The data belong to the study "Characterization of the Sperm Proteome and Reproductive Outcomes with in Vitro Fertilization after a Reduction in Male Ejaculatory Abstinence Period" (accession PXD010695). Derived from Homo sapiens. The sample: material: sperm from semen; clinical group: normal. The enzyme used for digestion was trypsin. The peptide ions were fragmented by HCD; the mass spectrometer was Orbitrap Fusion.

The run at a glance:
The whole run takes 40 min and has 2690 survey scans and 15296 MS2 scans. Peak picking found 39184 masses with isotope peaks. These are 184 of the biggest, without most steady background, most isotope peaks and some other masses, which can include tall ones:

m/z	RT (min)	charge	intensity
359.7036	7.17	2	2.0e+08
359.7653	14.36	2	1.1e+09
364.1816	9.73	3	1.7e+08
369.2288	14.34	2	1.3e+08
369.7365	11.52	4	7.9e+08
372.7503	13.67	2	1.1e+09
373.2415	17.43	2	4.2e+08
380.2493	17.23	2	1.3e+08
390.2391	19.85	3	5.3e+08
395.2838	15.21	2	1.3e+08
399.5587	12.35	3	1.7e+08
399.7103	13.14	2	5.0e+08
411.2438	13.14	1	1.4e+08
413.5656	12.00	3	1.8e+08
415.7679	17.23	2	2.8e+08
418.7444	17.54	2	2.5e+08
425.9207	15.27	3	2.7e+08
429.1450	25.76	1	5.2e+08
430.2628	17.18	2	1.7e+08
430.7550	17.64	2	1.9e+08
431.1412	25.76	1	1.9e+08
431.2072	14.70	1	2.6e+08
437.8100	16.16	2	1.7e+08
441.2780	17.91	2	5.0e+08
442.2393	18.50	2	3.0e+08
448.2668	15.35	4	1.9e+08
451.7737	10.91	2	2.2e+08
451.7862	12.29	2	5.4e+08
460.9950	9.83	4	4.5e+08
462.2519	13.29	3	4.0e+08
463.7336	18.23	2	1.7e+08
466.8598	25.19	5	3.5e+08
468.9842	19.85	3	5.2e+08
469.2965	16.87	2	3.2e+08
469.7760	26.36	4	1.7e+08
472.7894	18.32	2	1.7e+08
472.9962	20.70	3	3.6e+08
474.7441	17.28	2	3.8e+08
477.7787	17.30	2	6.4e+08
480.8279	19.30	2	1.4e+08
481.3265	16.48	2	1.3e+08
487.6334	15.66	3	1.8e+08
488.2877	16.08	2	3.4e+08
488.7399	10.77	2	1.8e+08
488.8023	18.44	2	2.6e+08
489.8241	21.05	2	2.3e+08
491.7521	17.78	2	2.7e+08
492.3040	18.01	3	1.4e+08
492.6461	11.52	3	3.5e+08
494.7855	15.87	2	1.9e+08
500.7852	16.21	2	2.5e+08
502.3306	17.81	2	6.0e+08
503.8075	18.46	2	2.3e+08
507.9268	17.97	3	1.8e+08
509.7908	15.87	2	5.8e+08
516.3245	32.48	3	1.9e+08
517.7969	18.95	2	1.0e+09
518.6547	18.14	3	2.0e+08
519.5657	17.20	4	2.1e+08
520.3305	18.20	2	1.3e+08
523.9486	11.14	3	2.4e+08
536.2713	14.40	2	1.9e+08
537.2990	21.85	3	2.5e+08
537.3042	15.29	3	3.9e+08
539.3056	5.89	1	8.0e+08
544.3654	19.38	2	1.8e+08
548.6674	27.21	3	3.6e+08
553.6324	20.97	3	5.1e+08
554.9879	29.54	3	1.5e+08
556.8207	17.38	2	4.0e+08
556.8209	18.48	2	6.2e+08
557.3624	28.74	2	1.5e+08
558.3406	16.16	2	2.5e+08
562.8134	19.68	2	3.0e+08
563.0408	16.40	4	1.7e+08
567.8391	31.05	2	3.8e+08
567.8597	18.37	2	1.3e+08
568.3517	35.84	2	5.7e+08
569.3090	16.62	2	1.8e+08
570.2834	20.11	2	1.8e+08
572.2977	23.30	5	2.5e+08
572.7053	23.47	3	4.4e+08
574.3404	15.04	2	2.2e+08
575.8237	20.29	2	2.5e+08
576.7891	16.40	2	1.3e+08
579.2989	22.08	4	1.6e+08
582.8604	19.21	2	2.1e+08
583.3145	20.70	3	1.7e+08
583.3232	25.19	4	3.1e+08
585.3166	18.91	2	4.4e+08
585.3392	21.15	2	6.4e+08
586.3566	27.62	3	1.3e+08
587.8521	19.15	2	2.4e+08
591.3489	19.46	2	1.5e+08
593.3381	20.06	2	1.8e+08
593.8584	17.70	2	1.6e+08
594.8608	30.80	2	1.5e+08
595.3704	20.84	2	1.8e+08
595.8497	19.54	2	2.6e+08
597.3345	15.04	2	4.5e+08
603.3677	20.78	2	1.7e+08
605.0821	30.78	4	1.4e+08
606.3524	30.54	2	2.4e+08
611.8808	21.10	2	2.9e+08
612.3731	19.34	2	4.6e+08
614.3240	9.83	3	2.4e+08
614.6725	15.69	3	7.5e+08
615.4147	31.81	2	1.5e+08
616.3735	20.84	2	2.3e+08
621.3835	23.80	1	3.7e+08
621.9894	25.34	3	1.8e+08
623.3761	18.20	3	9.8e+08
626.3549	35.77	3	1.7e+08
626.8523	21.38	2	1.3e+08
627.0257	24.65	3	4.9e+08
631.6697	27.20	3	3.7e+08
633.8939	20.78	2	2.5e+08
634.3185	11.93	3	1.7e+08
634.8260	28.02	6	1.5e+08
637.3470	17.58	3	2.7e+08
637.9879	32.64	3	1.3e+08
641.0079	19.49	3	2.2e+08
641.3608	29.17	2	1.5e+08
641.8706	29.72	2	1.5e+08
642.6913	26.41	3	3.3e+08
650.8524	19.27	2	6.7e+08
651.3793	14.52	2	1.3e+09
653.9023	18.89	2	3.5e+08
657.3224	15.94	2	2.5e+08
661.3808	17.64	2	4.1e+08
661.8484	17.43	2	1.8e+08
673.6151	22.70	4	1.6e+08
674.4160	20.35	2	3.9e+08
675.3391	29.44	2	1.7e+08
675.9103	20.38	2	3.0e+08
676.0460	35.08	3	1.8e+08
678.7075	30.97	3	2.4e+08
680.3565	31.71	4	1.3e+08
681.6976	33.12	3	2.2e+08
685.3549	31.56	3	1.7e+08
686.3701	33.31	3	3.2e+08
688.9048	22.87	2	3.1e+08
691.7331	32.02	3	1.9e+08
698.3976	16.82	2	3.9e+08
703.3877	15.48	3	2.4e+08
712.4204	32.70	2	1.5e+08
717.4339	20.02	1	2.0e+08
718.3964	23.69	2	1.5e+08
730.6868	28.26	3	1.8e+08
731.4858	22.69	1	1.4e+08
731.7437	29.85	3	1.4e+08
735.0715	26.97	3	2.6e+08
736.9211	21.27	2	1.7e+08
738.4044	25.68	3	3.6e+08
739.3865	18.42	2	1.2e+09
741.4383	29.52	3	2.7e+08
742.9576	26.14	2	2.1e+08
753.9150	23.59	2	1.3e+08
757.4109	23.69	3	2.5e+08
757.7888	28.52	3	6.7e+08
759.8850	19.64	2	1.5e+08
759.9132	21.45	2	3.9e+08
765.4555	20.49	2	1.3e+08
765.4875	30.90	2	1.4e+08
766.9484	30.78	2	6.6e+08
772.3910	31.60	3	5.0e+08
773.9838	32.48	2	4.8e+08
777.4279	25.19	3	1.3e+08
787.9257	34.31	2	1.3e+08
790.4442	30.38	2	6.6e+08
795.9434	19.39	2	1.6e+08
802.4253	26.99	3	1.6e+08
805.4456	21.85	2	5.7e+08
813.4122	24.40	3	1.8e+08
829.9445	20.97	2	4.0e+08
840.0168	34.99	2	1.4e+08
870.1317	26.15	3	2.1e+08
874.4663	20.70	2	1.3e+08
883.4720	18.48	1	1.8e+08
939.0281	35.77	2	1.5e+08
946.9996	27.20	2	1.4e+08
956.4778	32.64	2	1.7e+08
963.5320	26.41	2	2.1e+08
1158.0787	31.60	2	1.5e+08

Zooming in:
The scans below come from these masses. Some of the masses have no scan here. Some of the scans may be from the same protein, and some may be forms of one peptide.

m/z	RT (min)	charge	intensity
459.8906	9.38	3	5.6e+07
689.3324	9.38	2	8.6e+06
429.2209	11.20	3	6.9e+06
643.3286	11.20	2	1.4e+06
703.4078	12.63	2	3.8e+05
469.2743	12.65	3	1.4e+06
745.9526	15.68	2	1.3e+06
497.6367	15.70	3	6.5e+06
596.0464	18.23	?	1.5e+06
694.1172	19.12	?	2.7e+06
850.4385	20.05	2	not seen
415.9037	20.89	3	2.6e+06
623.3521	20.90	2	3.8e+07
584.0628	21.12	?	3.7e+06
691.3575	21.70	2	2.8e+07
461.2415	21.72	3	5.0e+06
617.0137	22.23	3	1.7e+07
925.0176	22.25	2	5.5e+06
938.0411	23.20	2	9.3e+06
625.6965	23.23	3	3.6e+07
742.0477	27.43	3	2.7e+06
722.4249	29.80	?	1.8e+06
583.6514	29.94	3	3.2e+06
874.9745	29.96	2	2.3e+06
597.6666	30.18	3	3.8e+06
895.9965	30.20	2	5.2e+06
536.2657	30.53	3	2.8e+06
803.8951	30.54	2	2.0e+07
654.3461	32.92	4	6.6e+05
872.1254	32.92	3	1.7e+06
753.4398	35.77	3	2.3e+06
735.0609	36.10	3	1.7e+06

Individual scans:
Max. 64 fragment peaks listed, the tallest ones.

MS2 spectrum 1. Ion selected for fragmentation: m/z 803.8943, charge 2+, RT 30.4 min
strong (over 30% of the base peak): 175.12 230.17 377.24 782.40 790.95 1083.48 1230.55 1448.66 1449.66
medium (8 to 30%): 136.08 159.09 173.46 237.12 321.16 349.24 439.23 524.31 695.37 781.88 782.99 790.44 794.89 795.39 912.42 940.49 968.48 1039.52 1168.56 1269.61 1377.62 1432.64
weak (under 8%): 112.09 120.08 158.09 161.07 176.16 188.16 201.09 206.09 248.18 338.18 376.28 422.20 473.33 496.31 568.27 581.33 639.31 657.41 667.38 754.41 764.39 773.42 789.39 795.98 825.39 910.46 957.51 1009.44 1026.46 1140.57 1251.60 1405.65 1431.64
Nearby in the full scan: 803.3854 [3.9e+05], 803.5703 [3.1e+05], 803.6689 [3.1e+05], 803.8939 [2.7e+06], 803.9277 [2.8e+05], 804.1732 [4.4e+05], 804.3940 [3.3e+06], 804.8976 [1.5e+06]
Peptide: (tmt)-FFGNSWAETYR (99%)
Protein: Aflatoxin B1 aldehyde reductase member 2 (AKR7A2, O43488)
What each peak is:
* 230.17 = whole tag
* 377.24 = b1
* 1230.55 = y10
* 175.12 = y1
* 782.40 = b5
* 1083.48 = y9
* 439.23 = y3
* 1168.56 = b8
* 968.48 = b6
* 1039.52 = b7
* 349.24 = a1
* 695.37 = b4
* 524.31 = b2
* 136.08 = Imm-Y
* 159.09 = Imm-W
* 321.16 = y2-NH3
* 794.89 = p-H2O²⁺
* 1269.61 = b9
* 940.49 = a6
* 912.42 = y7
* 825.39 = y6
* 754.41 = a5
* 1026.46 = y8
* 422.20 = y3-NH3
* 158.09 = y1-NH3
* 338.18 = y2
* 639.31 = y5
* 581.33 = b3
* 496.31 = a2
* 120.08 = Imm-F
* 1251.60 = b9-H2O
* 201.09 = AE internal
* 1009.44 = y8-NH3
* 112.09 = Imm-R-NH3
* 1140.57 = a8
* 764.39 = b5-H2O
* 568.27 = y4
* 667.38 = a4

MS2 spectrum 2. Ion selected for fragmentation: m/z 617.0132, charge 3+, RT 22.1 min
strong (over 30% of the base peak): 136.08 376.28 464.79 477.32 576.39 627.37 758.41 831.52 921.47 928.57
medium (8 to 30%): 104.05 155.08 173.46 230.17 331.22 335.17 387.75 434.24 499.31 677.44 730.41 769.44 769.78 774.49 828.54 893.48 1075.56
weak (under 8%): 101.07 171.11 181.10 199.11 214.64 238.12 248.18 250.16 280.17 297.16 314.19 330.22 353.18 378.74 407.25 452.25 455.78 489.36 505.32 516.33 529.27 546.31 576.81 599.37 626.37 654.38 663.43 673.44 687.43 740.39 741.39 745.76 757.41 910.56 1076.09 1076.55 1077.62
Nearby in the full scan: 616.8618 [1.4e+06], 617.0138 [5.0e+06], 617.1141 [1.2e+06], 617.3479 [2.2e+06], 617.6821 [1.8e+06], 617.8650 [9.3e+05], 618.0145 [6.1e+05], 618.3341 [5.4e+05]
Peptide: (tmt)-TPAQMYPGPTVTK(tmt) (99%)
Protein: IQ domain-containing protein N (IQCN, Q9H0B3)
What each peak is:
* 758.41 = b5
* 627.37 = b4
* 477.32 = y2
* 928.57 = y7
* 921.47 = b6
* 136.08 = Imm-Y
* 464.79 = y7²⁺
* 576.39 = y3
* 831.52 = y6
* 376.28 = y1
* 774.49 = y5
* 387.75 = y5²⁺
* 230.17 = whole tag
* 677.44 = y4
* 893.48 = a6
* 730.41 = a5
* 331.22 = b1
* 499.31 = b3
* 104.05 = Imm-M
* 155.08 = PG internal
* 199.11 = PT internal
* 599.37 = a4
* 455.78 = y7-H2O²⁺
* 330.22 = y4-H2O²⁺
* 910.56 = y7-H2O
* 171.11 = PT-CO internal
* 297.16 = PAQ internal
* 181.10 = PT-H2O internal
* 353.18 = PGPT internal
* 452.25 = PGPTV internal
* 101.07 = Imm-Q
* 378.74 = y5-H2O²⁺
* 740.39 = b5-H2O
* 407.25 = y6-H2O²⁺

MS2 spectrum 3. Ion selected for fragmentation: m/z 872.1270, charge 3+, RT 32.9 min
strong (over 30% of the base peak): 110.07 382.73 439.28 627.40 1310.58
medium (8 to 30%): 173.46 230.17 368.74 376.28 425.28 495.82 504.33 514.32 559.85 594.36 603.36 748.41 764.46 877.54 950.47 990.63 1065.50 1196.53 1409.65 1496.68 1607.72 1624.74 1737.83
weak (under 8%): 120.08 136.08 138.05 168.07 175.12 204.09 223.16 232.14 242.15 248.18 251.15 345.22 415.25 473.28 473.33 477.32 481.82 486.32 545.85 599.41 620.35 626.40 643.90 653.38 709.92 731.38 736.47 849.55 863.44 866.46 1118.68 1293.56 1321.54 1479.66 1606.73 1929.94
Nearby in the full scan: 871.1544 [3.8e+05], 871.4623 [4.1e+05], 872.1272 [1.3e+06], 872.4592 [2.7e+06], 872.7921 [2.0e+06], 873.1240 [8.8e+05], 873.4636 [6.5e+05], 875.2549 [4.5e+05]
Peptide: (tmt)-QGVLHLLQSVNMDSDQFQLGR (98%)
Protein: Unconventional myosin-Ie (MYO1E, Q12965)
What each peak is:
* 382.73 = b5²⁺
* 627.40 = b4
* 439.28 = b6²⁺
* 1310.58 = y11
* 110.07 = Imm-H
* 764.46 = b5
* 1496.68 = y13
* 748.41 = y6
* 950.47 = y8
* 594.36 = b9-H2O²⁺
* 1065.50 = y9
* 514.32 = b3
* 495.82 = b7²⁺
* 559.85 = b8²⁺
* 1196.53 = y10
* 877.54 = b6
* 1409.65 = y12
* 1624.74 = y14
* 603.36 = b9²⁺
* 1607.72 = y14-NH3
* 230.17 = whole tag
* 990.63 = b7
* 1737.83 = y15
* 232.14 = y2
* 736.47 = a5
* 1293.56 = y11-NH3
* 709.92 = b11²⁺
* 643.90 = b10-H2O²⁺
* 486.32 = a3
* 620.35 = y5
* 175.12 = y1
* 345.22 = y3
* 599.41 = a4
* 473.28 = y4
* 1479.66 = y13-NH3
* 242.15 = LQ internal
* 863.44 = y7
* 866.46 = p-NH3³⁺
* 731.38 = y6-NH3
* 120.08 = Imm-F
* 1606.73 = y14-H2O
* 251.15 = LH internal
* 849.55 = a6
* 415.25 = b2
* 223.16 = LH-CO internal

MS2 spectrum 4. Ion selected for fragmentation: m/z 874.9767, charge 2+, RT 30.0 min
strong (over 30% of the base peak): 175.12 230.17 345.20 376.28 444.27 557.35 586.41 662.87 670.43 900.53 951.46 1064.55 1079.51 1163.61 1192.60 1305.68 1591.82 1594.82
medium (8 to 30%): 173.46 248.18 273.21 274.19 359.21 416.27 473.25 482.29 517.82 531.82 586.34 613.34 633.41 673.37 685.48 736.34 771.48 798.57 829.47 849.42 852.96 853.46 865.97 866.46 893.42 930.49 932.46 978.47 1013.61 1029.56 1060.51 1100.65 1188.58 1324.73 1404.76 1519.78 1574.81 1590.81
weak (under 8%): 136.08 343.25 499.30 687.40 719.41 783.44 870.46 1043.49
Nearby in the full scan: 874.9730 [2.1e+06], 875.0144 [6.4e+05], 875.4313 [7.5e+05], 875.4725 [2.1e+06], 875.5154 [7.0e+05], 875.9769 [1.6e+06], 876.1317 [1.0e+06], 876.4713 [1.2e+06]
Peptide: (tmt)-DVLLTELSNC(cam)TVR (99%)
Protein: Tubulin-specific chaperone C (TBCC, Q15814)
What each peak is:
* 230.17 = whole tag
* 345.20 = b1
* 557.35 = b3
* 1079.51 = y9
* 1192.60 = y10
* 444.27 = b2
* 900.53 = b6
* 175.12 = y1
* 670.43 = b4
* 1305.68 = y11
* 866.46 = p-NH3²⁺
* 1404.76 = y12
* 865.97 = p-H2O²⁺
* 849.42 = y7
* 416.27 = a2
* 1013.61 = b7
* 978.47 = y8
* 771.48 = b5
* 736.34 = y6
* 1100.65 = b8
* 274.19 = y2

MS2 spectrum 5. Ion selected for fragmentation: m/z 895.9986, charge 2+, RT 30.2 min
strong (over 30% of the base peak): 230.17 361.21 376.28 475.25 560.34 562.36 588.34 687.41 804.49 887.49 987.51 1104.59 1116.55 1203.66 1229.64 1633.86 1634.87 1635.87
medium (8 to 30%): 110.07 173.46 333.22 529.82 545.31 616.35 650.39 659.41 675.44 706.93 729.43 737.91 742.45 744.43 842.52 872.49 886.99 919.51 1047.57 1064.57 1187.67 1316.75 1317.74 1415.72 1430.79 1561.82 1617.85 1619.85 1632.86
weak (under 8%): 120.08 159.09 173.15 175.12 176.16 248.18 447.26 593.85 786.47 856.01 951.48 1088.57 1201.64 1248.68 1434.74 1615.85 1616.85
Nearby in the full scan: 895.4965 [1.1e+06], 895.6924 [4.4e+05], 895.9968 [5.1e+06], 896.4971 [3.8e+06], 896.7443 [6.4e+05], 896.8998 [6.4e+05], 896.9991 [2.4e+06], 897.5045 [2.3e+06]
Peptide: (tmt)-MNLVGQDEIWK(tmt) (99%)
Protein: Ciliary microtubule inner protein 1 (CIMIP1, Q9H1P6)
What each peak is:
* 230.17 = whole tag
* 1104.59 = y7
* 376.28 = y1
* 588.34 = b3
* 687.41 = b4
* 562.36 = y2
* 987.51 = b7
* 887.49 = p-NH3²⁺
* 475.25 = b2
* 1116.55 = b8
* 804.49 = y4
* 1229.64 = b9
* 1203.66 = y8
* 361.21 = b1
* 560.34 = a3
* 675.44 = y3
* 919.51 = y5
* 1430.79 = y10
* 872.49 = b6
* 744.43 = b5
* 333.22 = a1
* 886.99 = p-H2O²⁺
* 1415.72 = b10
* 659.41 = a4
* 1047.57 = y6
* 1317.74 = y9 13C
* 1316.75 = y9
* 786.47 = y4-H2O
* 159.09 = Imm-W
* 447.26 = a2
* 1088.57 = a8
* 1201.64 = a9

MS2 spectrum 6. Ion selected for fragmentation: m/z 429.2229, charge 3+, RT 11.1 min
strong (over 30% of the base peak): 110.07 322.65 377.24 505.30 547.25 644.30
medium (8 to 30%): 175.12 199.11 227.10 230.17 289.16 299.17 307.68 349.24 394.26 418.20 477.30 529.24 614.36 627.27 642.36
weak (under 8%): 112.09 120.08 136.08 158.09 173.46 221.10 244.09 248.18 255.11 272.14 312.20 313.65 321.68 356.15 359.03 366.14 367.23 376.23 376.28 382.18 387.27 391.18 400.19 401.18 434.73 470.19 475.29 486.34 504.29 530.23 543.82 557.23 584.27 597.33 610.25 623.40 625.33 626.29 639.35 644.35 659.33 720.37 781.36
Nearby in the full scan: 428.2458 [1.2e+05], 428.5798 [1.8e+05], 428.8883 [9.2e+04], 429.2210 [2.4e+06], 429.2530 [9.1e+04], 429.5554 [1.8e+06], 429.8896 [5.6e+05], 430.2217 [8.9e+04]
Peptide: (tmt)-FQHPEENR (99%)
Protein: IQ domain-containing protein N (IQCN, Q9H0B3)
What each peak is:
* 505.30 = b2
* 110.07 = Imm-H
* 644.30 = y5
* 547.25 = y4
* 377.24 = b1
* 322.65 = y5²⁺
* 418.20 = y3
* 614.36 = a3
* 477.30 = a2
* 642.36 = b3
* 289.16 = y2
* 230.17 = whole tag
* 175.12 = y1
* 199.11 = PE-CO internal
* 349.24 = a1
* 227.10 = PE internal
* 529.24 = y4-H2O
* 627.27 = y5-NH3
* 272.14 = y2-NH3
* 356.15 = PEE internal
* 321.68 = b3²⁺
* 313.65 = y5-H2O²⁺
* 158.09 = y1-NH3
* 781.36 = y6
* 401.18 = y3-NH3
* 112.09 = Imm-R-NH3
* 400.19 = y3-H2O
* 470.19 = PEEN internal
* 626.29 = y5-H2O
* 434.73 = b5²⁺
* 625.33 = b3-NH3
* 120.08 = Imm-F
* 391.18 = y6²⁺
* 244.09 = EN internal
* 382.18 = y6-H2O²⁺

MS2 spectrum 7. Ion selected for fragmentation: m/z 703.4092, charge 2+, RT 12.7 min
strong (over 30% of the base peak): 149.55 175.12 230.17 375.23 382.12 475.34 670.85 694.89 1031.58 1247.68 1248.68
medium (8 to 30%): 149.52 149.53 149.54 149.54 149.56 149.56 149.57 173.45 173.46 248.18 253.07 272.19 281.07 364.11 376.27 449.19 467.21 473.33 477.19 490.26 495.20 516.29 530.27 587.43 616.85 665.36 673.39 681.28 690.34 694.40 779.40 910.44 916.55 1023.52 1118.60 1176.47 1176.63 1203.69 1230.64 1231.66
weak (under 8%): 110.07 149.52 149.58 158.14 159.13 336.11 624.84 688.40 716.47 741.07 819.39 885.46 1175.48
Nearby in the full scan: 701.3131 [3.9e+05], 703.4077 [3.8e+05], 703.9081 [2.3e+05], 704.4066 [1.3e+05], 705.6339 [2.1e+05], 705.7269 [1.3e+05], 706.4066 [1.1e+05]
Peptide: (tmt)-K(tmt)EAEDSLR (99%)
Protein: Asparagine--tRNA ligase, cytoplasmic (NARS1, O43776)
What each peak is:
* 1031.58 = b5
* 230.17 = whole tag
* 375.23 = y3
* 694.89 = p-NH3²⁺
* 175.12 = y1
* 694.40 = p-H2O²⁺
* 490.26 = y4
* 916.55 = b4
* 690.34 = y6
* 516.29 = b5²⁺
* 587.43 = b1
* 1118.60 = b6
* 716.47 = b2
* 819.39 = y7

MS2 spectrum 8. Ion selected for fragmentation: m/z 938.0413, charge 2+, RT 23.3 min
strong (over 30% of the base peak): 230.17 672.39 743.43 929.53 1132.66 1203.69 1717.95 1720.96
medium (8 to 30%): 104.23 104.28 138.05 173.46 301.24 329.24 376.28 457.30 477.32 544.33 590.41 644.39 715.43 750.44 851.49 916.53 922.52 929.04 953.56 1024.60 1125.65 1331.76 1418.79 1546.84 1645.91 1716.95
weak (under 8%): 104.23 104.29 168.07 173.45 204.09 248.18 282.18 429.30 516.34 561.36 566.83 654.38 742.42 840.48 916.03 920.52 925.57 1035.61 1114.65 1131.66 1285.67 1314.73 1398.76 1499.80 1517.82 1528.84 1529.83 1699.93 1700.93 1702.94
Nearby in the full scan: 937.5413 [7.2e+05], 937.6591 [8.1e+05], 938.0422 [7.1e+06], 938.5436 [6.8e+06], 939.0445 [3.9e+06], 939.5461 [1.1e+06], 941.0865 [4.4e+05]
Peptide: (tmt)-VQSQAPLATC(cam)LTK(tmt) (99%)
Protein: IQ domain-containing protein N (IQCN, Q9H0B3)
What each peak is:
* 1132.66 = y8
* 743.43 = b5
* 672.39 = b4
* 230.17 = whole tag
* 929.53 = p-NH3²⁺
* 1203.69 = y9
* 329.24 = b1
* 457.30 = b2
* 851.49 = y5
* 922.52 = y6
* 477.32 = y2
* 376.28 = y1
* 1546.84 = y12
* 301.24 = a1
* 750.44 = y4
* 1418.79 = y11
* 1024.60 = b8
* 929.04 = p-H2O²⁺
* 953.56 = b7
* 544.33 = b3
* 715.43 = a5
* 644.39 = a4
* 1125.65 = b9
* 590.41 = y3
* 1331.76 = y10
* 1398.76 = b11
* 1035.61 = y7
* 1499.80 = b12
* 1529.83 = y12-NH3
* 1285.67 = b10
* 654.38 = b4-H2O
* 925.57 = a7
* 566.83 = y8²⁺
* 516.34 = a3
* 429.30 = a2
* 282.18 = APL internal
* 1114.65 = y8-H2O
* 1314.73 = y10-NH3
* 840.48 = b6
* 1528.84 = y12-H2O

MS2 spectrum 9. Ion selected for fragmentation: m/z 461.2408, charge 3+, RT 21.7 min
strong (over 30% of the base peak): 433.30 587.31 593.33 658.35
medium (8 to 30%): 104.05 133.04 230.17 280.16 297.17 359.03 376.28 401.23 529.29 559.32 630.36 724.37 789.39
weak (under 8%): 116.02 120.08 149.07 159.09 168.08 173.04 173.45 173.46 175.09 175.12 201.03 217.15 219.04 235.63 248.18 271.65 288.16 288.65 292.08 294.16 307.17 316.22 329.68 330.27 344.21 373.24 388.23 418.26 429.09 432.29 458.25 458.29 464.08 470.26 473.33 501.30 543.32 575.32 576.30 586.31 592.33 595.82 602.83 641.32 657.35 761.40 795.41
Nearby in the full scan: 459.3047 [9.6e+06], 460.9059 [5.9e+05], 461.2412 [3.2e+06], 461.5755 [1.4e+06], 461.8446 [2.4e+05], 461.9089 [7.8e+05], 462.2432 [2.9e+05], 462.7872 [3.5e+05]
Peptide: (tmt)-NGWAMC(cam)GK(tmt) (99%)
Protein: Beta-defensin 126 (DEFB126, Q9BYW3)
What each peak is:
* 658.35 = b4
* 433.30 = y2
* 593.33 = y3
* 587.31 = b3
* 104.05 = Imm-M
* 559.32 = a3
* 401.23 = b2
* 376.28 = y1
* 230.17 = whole tag
* 630.36 = a4
* 133.04 = Imm-C(cam)
* 724.37 = y4
* 789.39 = b5
* 297.17 = y3²⁺
* 344.21 = b1
* 761.40 = a5
* 159.09 = Imm-W
* 795.41 = y5
* 316.22 = a1
* 288.65 = y3-NH3²⁺
* 576.30 = y3-NH3
* 373.24 = a2
* 217.15 = y2²⁺
* 641.32 = b4-NH3
* 292.08 = MC(cam) internal
* 575.32 = y3-H2O

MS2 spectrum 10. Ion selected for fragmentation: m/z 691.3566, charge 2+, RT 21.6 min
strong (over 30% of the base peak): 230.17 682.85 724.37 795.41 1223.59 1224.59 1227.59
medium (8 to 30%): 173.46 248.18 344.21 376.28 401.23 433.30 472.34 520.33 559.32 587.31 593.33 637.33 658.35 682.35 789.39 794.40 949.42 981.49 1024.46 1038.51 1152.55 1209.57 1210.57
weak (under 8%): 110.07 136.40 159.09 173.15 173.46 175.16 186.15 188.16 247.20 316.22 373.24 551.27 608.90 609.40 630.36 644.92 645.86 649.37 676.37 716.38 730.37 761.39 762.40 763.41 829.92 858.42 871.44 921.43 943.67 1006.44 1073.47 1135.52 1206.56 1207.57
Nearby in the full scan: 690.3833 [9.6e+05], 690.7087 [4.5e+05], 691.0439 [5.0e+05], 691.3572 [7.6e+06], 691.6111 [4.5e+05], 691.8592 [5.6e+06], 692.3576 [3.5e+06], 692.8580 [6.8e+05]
Same neutral mass as scan 9, at another charge and at about the same time. Shared peaks include that scan's b3, b4, b5, y1, y2, y3, y4 and y5.
Peptide: (tmt)-NGWAMC(cam)GK(tmt) (99%)
Protein: Beta-defensin 126 (DEFB126, Q9BYW3)
What each peak is:
* 230.17 = whole tag
* 795.41 = y5
* 682.85 = p-NH3²⁺
* 724.37 = y4
* 658.35 = b4
* 1038.51 = y7
* 593.33 = y3
* 587.31 = b3
* 433.30 = y2
* 344.21 = b1
* 559.32 = a3
* 401.23 = b2
* 789.39 = b5
* 981.49 = y6
* 376.28 = y1
* 682.35 = p-H2O²⁺
* 949.42 = b6
* 316.22 = a1
* 630.36 = a4
* 1006.44 = b7
* 373.24 = a2
* 159.09 = Imm-W
* 921.43 = a6
* 761.39 = a5

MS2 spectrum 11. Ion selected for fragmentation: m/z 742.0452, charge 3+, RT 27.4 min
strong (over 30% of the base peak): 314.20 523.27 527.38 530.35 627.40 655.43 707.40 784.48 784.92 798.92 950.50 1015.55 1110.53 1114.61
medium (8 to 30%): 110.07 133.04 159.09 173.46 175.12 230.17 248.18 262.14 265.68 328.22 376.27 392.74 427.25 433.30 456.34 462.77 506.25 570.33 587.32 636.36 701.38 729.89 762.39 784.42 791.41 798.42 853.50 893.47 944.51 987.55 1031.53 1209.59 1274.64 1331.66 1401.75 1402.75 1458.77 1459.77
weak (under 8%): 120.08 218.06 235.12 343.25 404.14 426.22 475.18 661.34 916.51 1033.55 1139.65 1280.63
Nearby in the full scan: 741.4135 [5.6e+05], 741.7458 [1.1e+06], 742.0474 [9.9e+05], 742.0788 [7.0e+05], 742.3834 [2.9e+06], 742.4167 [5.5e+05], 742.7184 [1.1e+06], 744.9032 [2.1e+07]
Peptide: (tmt)-LLAQEC(cam)AVC(cam)GWALPHNR (99%)
Protein: E3 ubiquitin-protein ligase RNF31 (RNF31, Q96EP0)
What each peak is:
* 523.27 = y4
* 1110.53 = y9
* 1015.55 = b7
* 950.50 = y8
* 707.40 = y6
* 655.43 = b4
* 784.48 = b5
* 1114.61 = b8
* 527.38 = b3
* 944.51 = b6
* 636.36 = y5
* 230.17 = whole tag
* 133.04 = Imm-C(cam)
* 110.07 = Imm-H
* 159.09 = Imm-W
* 1209.59 = y10
* 893.47 = y7
* 456.34 = b2
* 1331.66 = b10
* 506.25 = y4-NH3
* 262.14 = y4²⁺
* 175.12 = y1
* 1274.64 = b9
* 987.55 = a7
* 235.12 = PH internal
* 426.22 = y3
* 343.25 = b1
* 404.14 = C(cam)GW internal
* 475.18 = C(cam)GWA internal
* 1280.63 = y11
* 916.51 = a6
* 218.06 = C(cam)G internal

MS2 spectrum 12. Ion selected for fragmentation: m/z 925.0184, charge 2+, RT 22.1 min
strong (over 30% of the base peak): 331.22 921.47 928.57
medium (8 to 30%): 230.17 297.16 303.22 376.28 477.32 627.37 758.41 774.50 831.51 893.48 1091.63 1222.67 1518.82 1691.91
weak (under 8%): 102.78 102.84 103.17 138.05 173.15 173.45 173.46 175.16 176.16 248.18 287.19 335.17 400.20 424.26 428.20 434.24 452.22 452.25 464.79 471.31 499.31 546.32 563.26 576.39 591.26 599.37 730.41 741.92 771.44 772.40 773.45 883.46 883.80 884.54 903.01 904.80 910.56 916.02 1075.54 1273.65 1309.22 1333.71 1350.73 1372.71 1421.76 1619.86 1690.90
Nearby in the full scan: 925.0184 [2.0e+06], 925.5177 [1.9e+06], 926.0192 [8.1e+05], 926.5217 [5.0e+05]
The same neutral mass as scan 2, at another charge and at about the same time. The peaks in common include scan 2's b6, y1, y2, y3, y5, y6, y7 and y7²⁺.
Peptide: (tmt)-TPAQMYPGPTVTK(tmt) (99%)
Protein: IQ domain-containing protein N (IQCN, Q9H0B3)
What each peak is:
* 928.57 = y7
* 921.47 = b6
* 331.22 = b1
* 230.17 = whole tag
* 758.41 = b5
* 1518.82 = y12
* 477.32 = y2
* 1091.63 = y8
* 627.37 = b4
* 376.28 = y1
* 303.22 = a1
* 297.16 = PAQ internal
* 774.50 = y5
* 831.51 = y6
* 893.48 = a6
* 1222.67 = y9
* 916.02 = p-H2O²⁺
* 499.31 = b3
* 730.41 = a5
* 428.20 = PAQM internal
* 576.39 = y3
* 1075.54 = b8
* 591.26 = PAQMY internal
* 910.56 = y7-H2O
* 599.37 = a4
* 471.31 = a3
* 1350.73 = y10
* 464.79 = y7²⁺
* 1333.71 = y10-NH3
* 1372.71 = b11
* 546.32 = y8²⁺
* 1421.76 = y11
* 452.25 = PGPTV internal
* 1273.65 = b10

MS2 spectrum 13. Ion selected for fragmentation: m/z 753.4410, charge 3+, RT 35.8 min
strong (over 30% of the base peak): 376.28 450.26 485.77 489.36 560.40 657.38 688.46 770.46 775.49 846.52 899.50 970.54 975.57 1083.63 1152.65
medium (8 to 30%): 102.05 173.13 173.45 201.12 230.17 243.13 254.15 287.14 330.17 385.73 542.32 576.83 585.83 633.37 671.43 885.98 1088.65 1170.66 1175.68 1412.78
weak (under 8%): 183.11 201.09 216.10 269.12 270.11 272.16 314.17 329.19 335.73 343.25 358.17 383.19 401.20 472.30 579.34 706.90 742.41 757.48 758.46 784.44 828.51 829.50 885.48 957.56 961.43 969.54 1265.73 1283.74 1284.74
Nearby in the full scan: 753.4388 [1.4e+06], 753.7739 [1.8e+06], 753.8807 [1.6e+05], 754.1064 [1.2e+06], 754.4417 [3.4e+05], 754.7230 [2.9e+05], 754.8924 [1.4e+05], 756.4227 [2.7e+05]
Peptide: (tmt)-LEGQLEALSLEASQALK(tmt) (99%)
Protein: Golgin subfamily A member 3 (GOLGA3, Q08378)
What each peak is:
* 970.54 = b7
* 489.36 = y2
* 560.40 = y3
* 376.28 = y1
* 899.50 = b6
* 775.49 = y5
* 1083.63 = b8
* 657.38 = b4
* 1152.65 = b9-H2O
* 846.52 = y6
* 770.46 = b5
* 975.57 = y7
* 688.46 = y4
* 1170.66 = b9
* 243.13 = LE internal
* 230.17 = whole tag
* 254.15 = ALS-H2O internal
* 1175.68 = y9
* 1412.78 = b11
* 201.12 = LS internal
* 330.17 = SLE internal
* 671.43 = y4-NH3
* 1088.65 = y8
* 173.13 = LS-CO internal
* 287.14 = ASQ internal
* 102.05 = Imm-E
* 579.34 = y9-H2O²⁺
* 1265.73 = b10-H2O
* 957.56 = y7-H2O
* 216.10 = SQ internal
* 472.30 = b2
* 829.50 = y6-NH3
* 343.25 = b1
* 314.17 = LEA internal
* 758.46 = y5-NH3
* 1284.74 = b10 13C
* 401.20 = EALS internal
* 201.09 = EA internal
* 358.17 = ASQA internal
* 828.51 = y6-H2O
* 1283.74 = b10
* 272.16 = ALS internal
* 757.48 = y5-H2O
* 269.12 = ASQ-H2O internal
* 183.11 = LS-H2O internal

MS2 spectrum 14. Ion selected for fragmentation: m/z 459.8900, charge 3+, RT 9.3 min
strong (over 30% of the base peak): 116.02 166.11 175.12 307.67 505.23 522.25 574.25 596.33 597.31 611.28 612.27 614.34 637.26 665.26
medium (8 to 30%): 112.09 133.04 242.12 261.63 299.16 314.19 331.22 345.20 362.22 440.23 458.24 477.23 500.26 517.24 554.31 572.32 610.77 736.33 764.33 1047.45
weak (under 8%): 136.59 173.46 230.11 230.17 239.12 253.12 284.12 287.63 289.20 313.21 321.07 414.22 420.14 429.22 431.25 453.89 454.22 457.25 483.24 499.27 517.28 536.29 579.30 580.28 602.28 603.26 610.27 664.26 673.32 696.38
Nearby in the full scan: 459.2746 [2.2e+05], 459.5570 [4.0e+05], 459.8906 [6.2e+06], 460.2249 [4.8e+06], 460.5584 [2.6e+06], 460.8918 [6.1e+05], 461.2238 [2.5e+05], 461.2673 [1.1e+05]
Peptide: (tmt)-DC(cam)C(cam)VPADRR (99%)
Protein: Beta-defensin 126 (DEFB126, Q9BYW3)
What each peak is:
* 166.11 = y2²⁺
* 665.26 = b3
* 597.31 = y5-NH3
* 505.23 = b2
* 614.34 = y5
* 175.12 = y1
* 307.67 = y5²⁺
* 637.26 = a3
* 596.33 = y5-H2O
* 517.24 = y8²⁺
* 764.33 = b4
* 1047.45 = b7
* 133.04 = Imm-C(cam)
* 331.22 = y2
* 736.33 = a4
* 345.20 = b1
* 440.23 = PADR internal
* 299.16 = y5-NH3²⁺
* 314.19 = y2-NH3
* 500.26 = y4-NH3
* 477.23 = a2
* 112.09 = Imm-R-NH3
* 517.28 = y4
* 230.17 = whole tag
* 602.28 = b8²⁺
* 499.27 = y4-H2O
* 454.22 = p-NH3³⁺
* 313.21 = y2-H2O
* 429.22 = y3-NH3
* 284.12 = PAD internal
* 696.38 = y6-NH3
* 321.07 = C(cam)C(cam) internal
* 453.89 = p-H2O³⁺
* 420.14 = C(cam)C(cam)V internal

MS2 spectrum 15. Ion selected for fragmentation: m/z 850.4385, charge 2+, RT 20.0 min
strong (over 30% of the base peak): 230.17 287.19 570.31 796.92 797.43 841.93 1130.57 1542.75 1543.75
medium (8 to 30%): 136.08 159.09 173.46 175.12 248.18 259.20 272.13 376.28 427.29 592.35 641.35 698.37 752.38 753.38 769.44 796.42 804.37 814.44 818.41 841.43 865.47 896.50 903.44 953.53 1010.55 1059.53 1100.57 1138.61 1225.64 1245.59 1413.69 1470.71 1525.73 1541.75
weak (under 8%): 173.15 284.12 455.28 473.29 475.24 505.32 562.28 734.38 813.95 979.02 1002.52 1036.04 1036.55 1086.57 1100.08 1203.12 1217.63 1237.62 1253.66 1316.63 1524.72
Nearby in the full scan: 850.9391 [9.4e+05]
Peptide: (tmt)-GPADAGVVGGQSWNR (99%)
Protein: IQ domain-containing protein N (IQCN, Q9H0B3)
What each peak is:
* 1130.57 = y11
* 570.31 = b4
* 797.43 = b7
* 230.17 = whole tag
* 287.19 = b1
* 841.93 = p-NH3²⁺
* 175.12 = y1
* 896.50 = b8
* 1413.69 = y14
* 698.37 = b6
* 1059.53 = y10
* 903.44 = y8
* 804.37 = y7
* 841.43 = p-H2O²⁺
* 1245.59 = y12
* 1138.61 = b11
* 769.44 = a7
* 1225.64 = b12
* 1010.55 = b10
* 272.13 = y2-NH3
* 159.09 = Imm-W
* 953.53 = b9
* 641.35 = b5
* 427.29 = a3
* 259.20 = a1
* 1002.52 = y9
* 455.28 = b3
* 562.28 = y4
* 1316.63 = y13
* 284.12 = PAD internal
* 475.24 = y3

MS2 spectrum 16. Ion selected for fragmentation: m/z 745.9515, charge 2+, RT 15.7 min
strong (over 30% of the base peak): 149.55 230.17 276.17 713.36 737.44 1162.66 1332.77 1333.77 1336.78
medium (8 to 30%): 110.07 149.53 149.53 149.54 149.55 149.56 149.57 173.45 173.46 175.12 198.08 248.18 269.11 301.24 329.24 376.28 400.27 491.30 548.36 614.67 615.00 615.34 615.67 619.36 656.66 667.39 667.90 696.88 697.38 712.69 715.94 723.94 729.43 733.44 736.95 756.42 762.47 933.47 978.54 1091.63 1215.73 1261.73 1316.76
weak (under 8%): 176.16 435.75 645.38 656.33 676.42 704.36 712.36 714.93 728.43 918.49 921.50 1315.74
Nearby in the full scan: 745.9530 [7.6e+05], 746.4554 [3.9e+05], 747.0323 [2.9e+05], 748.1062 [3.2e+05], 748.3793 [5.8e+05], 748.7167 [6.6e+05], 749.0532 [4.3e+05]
Peptide: (tmt)-VALSEK(tmt)ETR (99%)
Protein: Phosphorylase b kinase gamma catalytic chain, liver/testis isoform (PHKG2, P15735)
What each peak is:
* 737.44 = p-NH3²⁺
* 230.17 = whole tag
* 1162.66 = y8
* 276.17 = y2
* 736.95 = p-H2O²⁺
* 329.24 = b1
* 1215.73 = b7
* 175.12 = y1
* 301.24 = a1
* 978.54 = y6
* 762.47 = y4
* 1091.63 = y7
* 400.27 = b2
* 729.43 = b5

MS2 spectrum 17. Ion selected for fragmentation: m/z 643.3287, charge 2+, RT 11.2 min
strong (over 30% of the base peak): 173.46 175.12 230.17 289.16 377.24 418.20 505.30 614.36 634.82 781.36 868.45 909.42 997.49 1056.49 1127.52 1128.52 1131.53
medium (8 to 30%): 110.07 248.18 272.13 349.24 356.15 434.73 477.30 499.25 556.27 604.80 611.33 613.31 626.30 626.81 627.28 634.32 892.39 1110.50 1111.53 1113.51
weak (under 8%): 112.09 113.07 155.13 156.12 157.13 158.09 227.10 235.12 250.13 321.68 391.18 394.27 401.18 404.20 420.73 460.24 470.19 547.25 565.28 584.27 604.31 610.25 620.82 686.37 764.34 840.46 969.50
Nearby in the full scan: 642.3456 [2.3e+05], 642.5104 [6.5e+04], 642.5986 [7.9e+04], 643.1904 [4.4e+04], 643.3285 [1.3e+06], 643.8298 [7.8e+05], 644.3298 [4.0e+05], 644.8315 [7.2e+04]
The same neutral mass as scan 6, at another charge and at about the same time. Shared peaks include scan 6's b2, b5²⁺, y1, y2, y3, y4, y6 and y6²⁺.
Peptide: (tmt)-FQHPEENR (99%)
Protein: IQ domain-containing protein N (IQCN, Q9H0B3)
What each peak is:
* 634.82 = p-NH3²⁺
* 289.16 = y2
* 505.30 = b2
* 230.17 = whole tag
* 781.36 = y6
* 997.49 = b6
* 175.12 = y1
* 377.24 = b1
* 614.36 = a3
* 418.20 = y3
* 909.42 = y7
* 868.45 = b5
* 1111.53 = b7
* 627.28 = y5-NH3
* 272.13 = y2-NH3
* 499.25 = b6²⁺
* 477.30 = a2
* 556.27 = b7²⁺
* 349.24 = a1
* 434.73 = b5²⁺
* 110.07 = Imm-H
* 634.32 = p-H2O²⁺
* 356.15 = PEE internal
* 892.39 = y7-NH3
* 112.09 = Imm-R-NH3
* 158.09 = y1-NH3
* 470.19 = PEEN internal
* 969.50 = a6
* 840.46 = a5
* 235.12 = HP internal
* 227.10 = PE internal
* 547.25 = y4
* 764.34 = y6-NH3
* 401.18 = y3-NH3
* 391.18 = y6²⁺

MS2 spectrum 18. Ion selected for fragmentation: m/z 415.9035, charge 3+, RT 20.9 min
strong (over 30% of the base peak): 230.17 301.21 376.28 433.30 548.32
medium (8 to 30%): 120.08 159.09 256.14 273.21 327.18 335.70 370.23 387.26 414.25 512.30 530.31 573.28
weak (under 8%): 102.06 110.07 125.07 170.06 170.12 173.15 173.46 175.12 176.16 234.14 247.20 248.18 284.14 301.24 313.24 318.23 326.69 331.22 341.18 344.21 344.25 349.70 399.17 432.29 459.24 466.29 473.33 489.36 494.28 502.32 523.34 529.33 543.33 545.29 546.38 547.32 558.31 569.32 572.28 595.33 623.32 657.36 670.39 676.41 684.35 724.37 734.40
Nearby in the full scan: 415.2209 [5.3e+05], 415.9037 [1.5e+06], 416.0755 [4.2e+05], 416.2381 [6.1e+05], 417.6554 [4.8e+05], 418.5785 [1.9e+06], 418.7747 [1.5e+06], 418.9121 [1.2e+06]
Peptide: (tmt)-ANPWDGK(tmt) (95%)
Protein: Aflatoxin B1 aldehyde reductase member 2 (AKR7A2, O43488)
What each peak is:
* 433.30 = y2
* 548.32 = y3
* 230.17 = whole tag
* 376.28 = y1
* 301.21 = b1
* 387.26 = a2
* 159.09 = Imm-W
* 512.30 = b3
* 273.21 = a1
* 530.31 = y3-H2O
* 256.14 = PW-CO internal
* 284.14 = PW internal
* 734.40 = y4
* 399.17 = PWD internal

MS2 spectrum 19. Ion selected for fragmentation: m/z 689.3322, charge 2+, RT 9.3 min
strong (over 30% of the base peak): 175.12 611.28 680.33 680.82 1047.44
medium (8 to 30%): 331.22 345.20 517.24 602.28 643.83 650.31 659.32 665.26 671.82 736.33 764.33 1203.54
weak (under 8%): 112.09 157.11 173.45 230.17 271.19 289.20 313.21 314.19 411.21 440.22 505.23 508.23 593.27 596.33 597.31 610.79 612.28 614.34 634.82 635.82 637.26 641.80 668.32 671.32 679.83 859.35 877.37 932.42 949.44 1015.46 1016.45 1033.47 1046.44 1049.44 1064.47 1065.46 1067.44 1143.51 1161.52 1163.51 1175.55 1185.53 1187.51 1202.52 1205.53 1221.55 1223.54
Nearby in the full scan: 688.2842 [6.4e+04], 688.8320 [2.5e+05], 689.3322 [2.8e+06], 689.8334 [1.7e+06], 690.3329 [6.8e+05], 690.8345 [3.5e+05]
The same neutral mass as scan 14, in a different charge state and at about the same time. The peaks in common include scan 14's b3, b4, b7, b8²⁺, y1, y2, y5 and y8²⁺.
Peptide: (tmt)-DC(cam)C(cam)VPADRR (99%)
Protein: Beta-defensin 126 (DEFB126, Q9BYW3)
What each peak is:
* 680.82 = p-NH3²⁺
* 680.33 = p-H2O²⁺
* 175.12 = y1
* 1047.44 = b7
* 331.22 = y2
* 764.33 = b4
* 1203.54 = b8
* 517.24 = y8²⁺
* 345.20 = b1
* 602.28 = b8²⁺
* 665.26 = b3
* 736.33 = a4
* 313.21 = y2-H2O
* 314.19 = y2-NH3
* 230.17 = whole tag
* 508.23 = y8-H2O²⁺
* 1185.53 = b8-H2O
* 1033.47 = y8
* 614.34 = y5
* 1175.55 = a8
* 1015.46 = y8-H2O
* 596.33 = y5-H2O
* 932.42 = b6
* 505.23 = b2
* 1016.45 = y8-NH3
* 637.26 = a3
* 157.11 = y1-H2O
* 597.31 = y5-NH3
* 440.22 = PADR internal
* 593.27 = b8-H2O²⁺
* 112.09 = Imm-R-NH3

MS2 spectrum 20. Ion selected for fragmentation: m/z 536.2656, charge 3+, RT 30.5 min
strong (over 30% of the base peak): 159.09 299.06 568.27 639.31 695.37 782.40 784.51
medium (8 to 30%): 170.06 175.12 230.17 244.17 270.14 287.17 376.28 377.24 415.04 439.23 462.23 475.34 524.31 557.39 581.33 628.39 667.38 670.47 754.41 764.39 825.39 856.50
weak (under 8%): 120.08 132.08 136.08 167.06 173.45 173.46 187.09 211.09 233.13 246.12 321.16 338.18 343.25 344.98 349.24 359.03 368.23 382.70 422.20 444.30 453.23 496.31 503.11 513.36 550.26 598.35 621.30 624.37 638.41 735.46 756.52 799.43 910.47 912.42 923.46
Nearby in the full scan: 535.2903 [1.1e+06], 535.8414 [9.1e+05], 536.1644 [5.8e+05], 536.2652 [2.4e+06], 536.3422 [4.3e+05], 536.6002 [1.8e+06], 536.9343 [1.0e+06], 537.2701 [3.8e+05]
Same neutral mass as scan 1, at another charge and at about the same time. Shared peaks include that scan's b5, y1, y2, y3, y4, y5, y6 and y7.
Peptide: (tmt)-FFGNSWAETYR (99%)
Protein: Aflatoxin B1 aldehyde reductase member 2 (AKR7A2, O43488)
What each peak is:
* 639.31 = y5
* 159.09 = Imm-W
* 695.37 = b4
* 782.40 = b5
* 568.27 = y4
* 581.33 = b3
* 439.23 = y3
* 754.41 = a5
* 764.39 = b5-H2O
* 825.39 = y6
* 524.31 = b2
* 377.24 = b1
* 175.12 = y1
* 667.38 = a4
* 230.17 = whole tag
* 321.16 = y2-NH3
* 550.26 = y4-H2O
* 120.08 = Imm-F
* 338.18 = y2
* 136.08 = Imm-Y
* 349.24 = a1
* 621.30 = y5-H2O
* 912.42 = y7
* 496.31 = a2
* 422.20 = y3-NH3

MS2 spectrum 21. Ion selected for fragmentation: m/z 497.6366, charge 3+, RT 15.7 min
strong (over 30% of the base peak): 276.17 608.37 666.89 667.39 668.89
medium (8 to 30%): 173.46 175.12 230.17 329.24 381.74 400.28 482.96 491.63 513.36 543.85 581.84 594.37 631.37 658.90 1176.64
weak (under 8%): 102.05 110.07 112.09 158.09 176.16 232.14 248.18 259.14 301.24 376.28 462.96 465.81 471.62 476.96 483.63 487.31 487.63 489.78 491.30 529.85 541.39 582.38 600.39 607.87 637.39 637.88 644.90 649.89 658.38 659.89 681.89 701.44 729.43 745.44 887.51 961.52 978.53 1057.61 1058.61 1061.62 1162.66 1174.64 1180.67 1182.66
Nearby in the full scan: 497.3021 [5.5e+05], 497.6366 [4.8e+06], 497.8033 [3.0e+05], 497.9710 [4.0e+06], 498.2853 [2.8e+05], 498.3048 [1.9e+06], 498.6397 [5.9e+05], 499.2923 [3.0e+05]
Same neutral mass as scan 16, at another charge and at about the same time. The peaks in common include that scan's b1, b2, b5, y1, y2, y6 and y8.
Peptide: (tmt)-VALSEK(tmt)ETR (99%)
Protein: Phosphorylase b kinase gamma catalytic chain, liver/testis isoform (PHKG2, P15735)
What each peak is:
* 608.37 = b7²⁺
* 276.17 = y2
* 230.17 = whole tag
* 581.84 = y8²⁺
* 175.12 = y1
* 543.85 = b6²⁺
* 658.90 = b8²⁺
* 491.63 = p-H2O³⁺
* 400.28 = b2
* 381.74 = y4²⁺
* 329.24 = b1
* 513.36 = b3
* 729.43 = b5
* 301.24 = a1
* 600.39 = b4
* 158.09 = y1-NH3
* 259.14 = y2-NH3
* 487.31 = EK(tmt) internal
* 1162.66 = y8
* 649.89 = b8-H2O²⁺
* 961.52 = y6-NH3
* 701.44 = a5
* 489.78 = y6²⁺
* 112.09 = Imm-R-NH3
* 102.05 = Imm-E
* 978.53 = y6
* 582.38 = b4-H2O
* 745.44 = y4-NH3

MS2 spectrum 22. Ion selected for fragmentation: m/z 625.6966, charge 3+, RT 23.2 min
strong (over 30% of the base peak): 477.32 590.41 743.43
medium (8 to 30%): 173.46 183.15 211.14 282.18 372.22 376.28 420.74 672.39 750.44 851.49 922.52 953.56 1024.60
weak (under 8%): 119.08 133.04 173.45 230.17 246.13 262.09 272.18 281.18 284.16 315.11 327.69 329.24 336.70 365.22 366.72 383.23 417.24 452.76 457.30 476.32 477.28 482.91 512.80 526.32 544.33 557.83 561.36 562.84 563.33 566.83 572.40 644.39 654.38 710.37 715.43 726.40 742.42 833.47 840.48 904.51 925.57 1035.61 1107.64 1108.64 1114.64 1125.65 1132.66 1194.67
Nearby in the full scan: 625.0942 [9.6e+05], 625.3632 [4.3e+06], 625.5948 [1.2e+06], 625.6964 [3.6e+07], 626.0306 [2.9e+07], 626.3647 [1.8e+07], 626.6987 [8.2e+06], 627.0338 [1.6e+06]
The same neutral mass as scan 8, at another charge and at about the same time. Shared peaks include that scan's y2, y3, y4, y5, y6, y7, y8 and y8²⁺.
Peptide: (tmt)-VQSQAPLATC(cam)LTK(tmt) (99%)
Protein: IQ domain-containing protein N (IQCN, Q9H0B3)
What each peak is:
* 743.43 = b5
* 477.32 = y2
* 590.41 = y3
* 750.44 = y4
* 376.28 = y1
* 672.39 = b4
* 851.49 = y5
* 953.56 = b7
* 922.52 = y6
* 1024.60 = b8
* 183.15 = PL-CO internal
* 211.14 = PL internal
* 282.18 = APL internal
* 457.30 = b2
* 230.17 = whole tag
* 904.51 = y6-H2O
* 544.33 = b3
* 262.09 = TC(cam) internal
* 715.43 = a5
* 133.04 = Imm-C(cam)
* 557.83 = y8-H2O²⁺
* 1125.65 = b9
* 1108.64 = b9-H2O 13C
* 1132.66 = y8
* 644.39 = a4
* 452.76 = y6-H2O²⁺
* 1107.64 = b9-H2O
* 1035.61 = y7
* 329.24 = b1
* 566.83 = y8²⁺
* 925.57 = a7
* 526.32 = b3-H2O
* 726.40 = b5-NH3
* 383.23 = PLAT internal
* 366.72 = y4-H2O²⁺
* 840.48 = b6
* 833.47 = y5-H2O
* 1114.64 = y8-H2O
* 417.24 = y5-H2O²⁺
* 572.40 = y3-H2O
* 654.38 = b4-H2O

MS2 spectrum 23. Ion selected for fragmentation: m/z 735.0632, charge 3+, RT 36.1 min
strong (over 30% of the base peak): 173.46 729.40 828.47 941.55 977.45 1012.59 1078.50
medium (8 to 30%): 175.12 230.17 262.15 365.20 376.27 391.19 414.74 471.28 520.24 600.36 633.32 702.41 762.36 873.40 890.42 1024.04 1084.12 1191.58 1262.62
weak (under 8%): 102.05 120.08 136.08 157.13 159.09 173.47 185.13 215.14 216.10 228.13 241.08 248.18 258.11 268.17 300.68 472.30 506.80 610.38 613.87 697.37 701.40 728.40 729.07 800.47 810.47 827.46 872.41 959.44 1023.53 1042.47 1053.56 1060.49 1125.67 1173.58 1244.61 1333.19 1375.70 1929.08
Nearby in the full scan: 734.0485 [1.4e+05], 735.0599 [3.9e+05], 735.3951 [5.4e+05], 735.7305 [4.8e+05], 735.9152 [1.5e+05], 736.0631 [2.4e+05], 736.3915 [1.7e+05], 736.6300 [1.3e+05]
Peptide: (tmt)-ELQEVIALTSQELEESR (99%)
Protein: Golgin subfamily A member 3 (GOLGA3, Q08378)
What each peak is:
* 828.47 = b5
* 729.40 = b4
* 1078.50 = y9
* 977.45 = y8
* 1012.59 = b7
* 941.55 = b6
* 1262.62 = y11
* 1191.58 = y10
* 633.32 = y5
* 890.42 = y7
* 762.36 = y6
* 600.36 = b3
* 230.17 = whole tag
* 262.15 = y2
* 520.24 = y4
* 391.19 = y3
* 175.12 = y1
* 873.40 = y7-NH3
* 1375.70 = y12
* 701.40 = a4
* 1060.49 = y9-H2O
* 472.30 = b2
* 1125.67 = b8
* 800.47 = a5
* 185.13 = IA internal
* 1244.61 = y11-H2O
* 1173.58 = y10-H2O
* 215.14 = LT internal
* 102.05 = Imm-E
* 258.11 = QE internal
* 157.13 = IA-CO internal
* 959.44 = y8-H2O
* 216.10 = SQ internal
* 872.41 = y7-H2O

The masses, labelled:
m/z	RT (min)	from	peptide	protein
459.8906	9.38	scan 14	(tmt)-DC(cam)C(cam)VPADRR	DEFB126
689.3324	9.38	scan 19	(tmt)-DC(cam)C(cam)VPADRR	DEFB126
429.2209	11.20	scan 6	(tmt)-FQHPEENR	IQCN
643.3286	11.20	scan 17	(tmt)-FQHPEENR	IQCN
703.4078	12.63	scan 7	(tmt)-K(tmt)EAEDSLR	NARS1
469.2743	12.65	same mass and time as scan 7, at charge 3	(tmt)-K(tmt)EAEDSLR	NARS1
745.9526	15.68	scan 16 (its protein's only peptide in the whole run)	(tmt)-VALSEK(tmt)ETR	PHKG2 (rests on one peptide)
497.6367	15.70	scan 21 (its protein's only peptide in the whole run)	(tmt)-VALSEK(tmt)ETR	PHKG2 (rests on one peptide)
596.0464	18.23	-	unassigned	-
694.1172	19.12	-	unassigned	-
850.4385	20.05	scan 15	(tmt)-GPADAGVVGGQSWNR	IQCN
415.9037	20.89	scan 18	(tmt)-ANPWDGK(tmt)	AKR7A2
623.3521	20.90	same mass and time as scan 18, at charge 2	(tmt)-ANPWDGK(tmt)	AKR7A2
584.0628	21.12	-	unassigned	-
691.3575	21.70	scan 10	(tmt)-NGWAMC(cam)GK(tmt)	DEFB126
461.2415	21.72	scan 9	(tmt)-NGWAMC(cam)GK(tmt)	DEFB126
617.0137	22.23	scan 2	(tmt)-TPAQMYPGPTVTK(tmt)	IQCN
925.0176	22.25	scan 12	(tmt)-TPAQMYPGPTVTK(tmt)	IQCN
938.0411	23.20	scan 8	(tmt)-VQSQAPLATC(cam)LTK(tmt)	IQCN
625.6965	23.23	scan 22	(tmt)-VQSQAPLATC(cam)LTK(tmt)	IQCN
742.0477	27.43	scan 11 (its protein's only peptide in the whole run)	(tmt)-LLAQEC(cam)AVC(cam)GWALPHNR	RNF31 (rests on one peptide)
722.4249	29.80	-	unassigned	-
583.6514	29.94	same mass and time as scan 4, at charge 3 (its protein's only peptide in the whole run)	(tmt)-DVLLTELSNC(cam)TVR	TBCC (rests on one peptide)
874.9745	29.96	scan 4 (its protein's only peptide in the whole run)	(tmt)-DVLLTELSNC(cam)TVR	TBCC (rests on one peptide)
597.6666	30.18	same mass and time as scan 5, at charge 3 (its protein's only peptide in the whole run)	(tmt)-MNLVGQDEIWK(tmt)	CIMIP1 (rests on one peptide)
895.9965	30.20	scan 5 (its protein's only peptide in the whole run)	(tmt)-MNLVGQDEIWK(tmt)	CIMIP1 (rests on one peptide)
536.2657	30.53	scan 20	(tmt)-FFGNSWAETYR	AKR7A2
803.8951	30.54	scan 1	(tmt)-FFGNSWAETYR	AKR7A2
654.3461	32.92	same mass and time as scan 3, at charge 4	(tmt)-QGVLHLLQSVNMDSDQFQLGR	MYO1E
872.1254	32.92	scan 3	(tmt)-QGVLHLLQSVNMDSDQFQLGR	MYO1E
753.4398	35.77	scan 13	(tmt)-LEGQLEALSLEASQALK(tmt)	GOLGA3
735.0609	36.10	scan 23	(tmt)-ELQEVIALTSQELEESR	GOLGA3

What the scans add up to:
- Scans 1, 18 and 20: 2 peptides of Aflatoxin B1 aldehyde reductase member 2 (AKR7A2, O43488). These scans cover residues 106-112 and 251-261 of its 359 residues.
- Scans 2, 6, 8, 12, 15, 17 and 22: 4 peptides of IQ domain-containing protein N (IQCN, Q9H0B3). These scans cover residues 173-180, 377-389, 729-741 and 873-887 of its 1180 residues.
- Scans 9, 10, 14 and 19: 2 peptides of Beta-defensin 126 (DEFB126, Q9BYW3). These scans cover residues 47-54 and 57-65 of its 111 residues.
- Scans 13 and 23: 2 peptides of Golgin subfamily A member 3 (GOLGA3, Q08378). These scans cover residues 417-433 and 1064-1080 of its 1498 residues.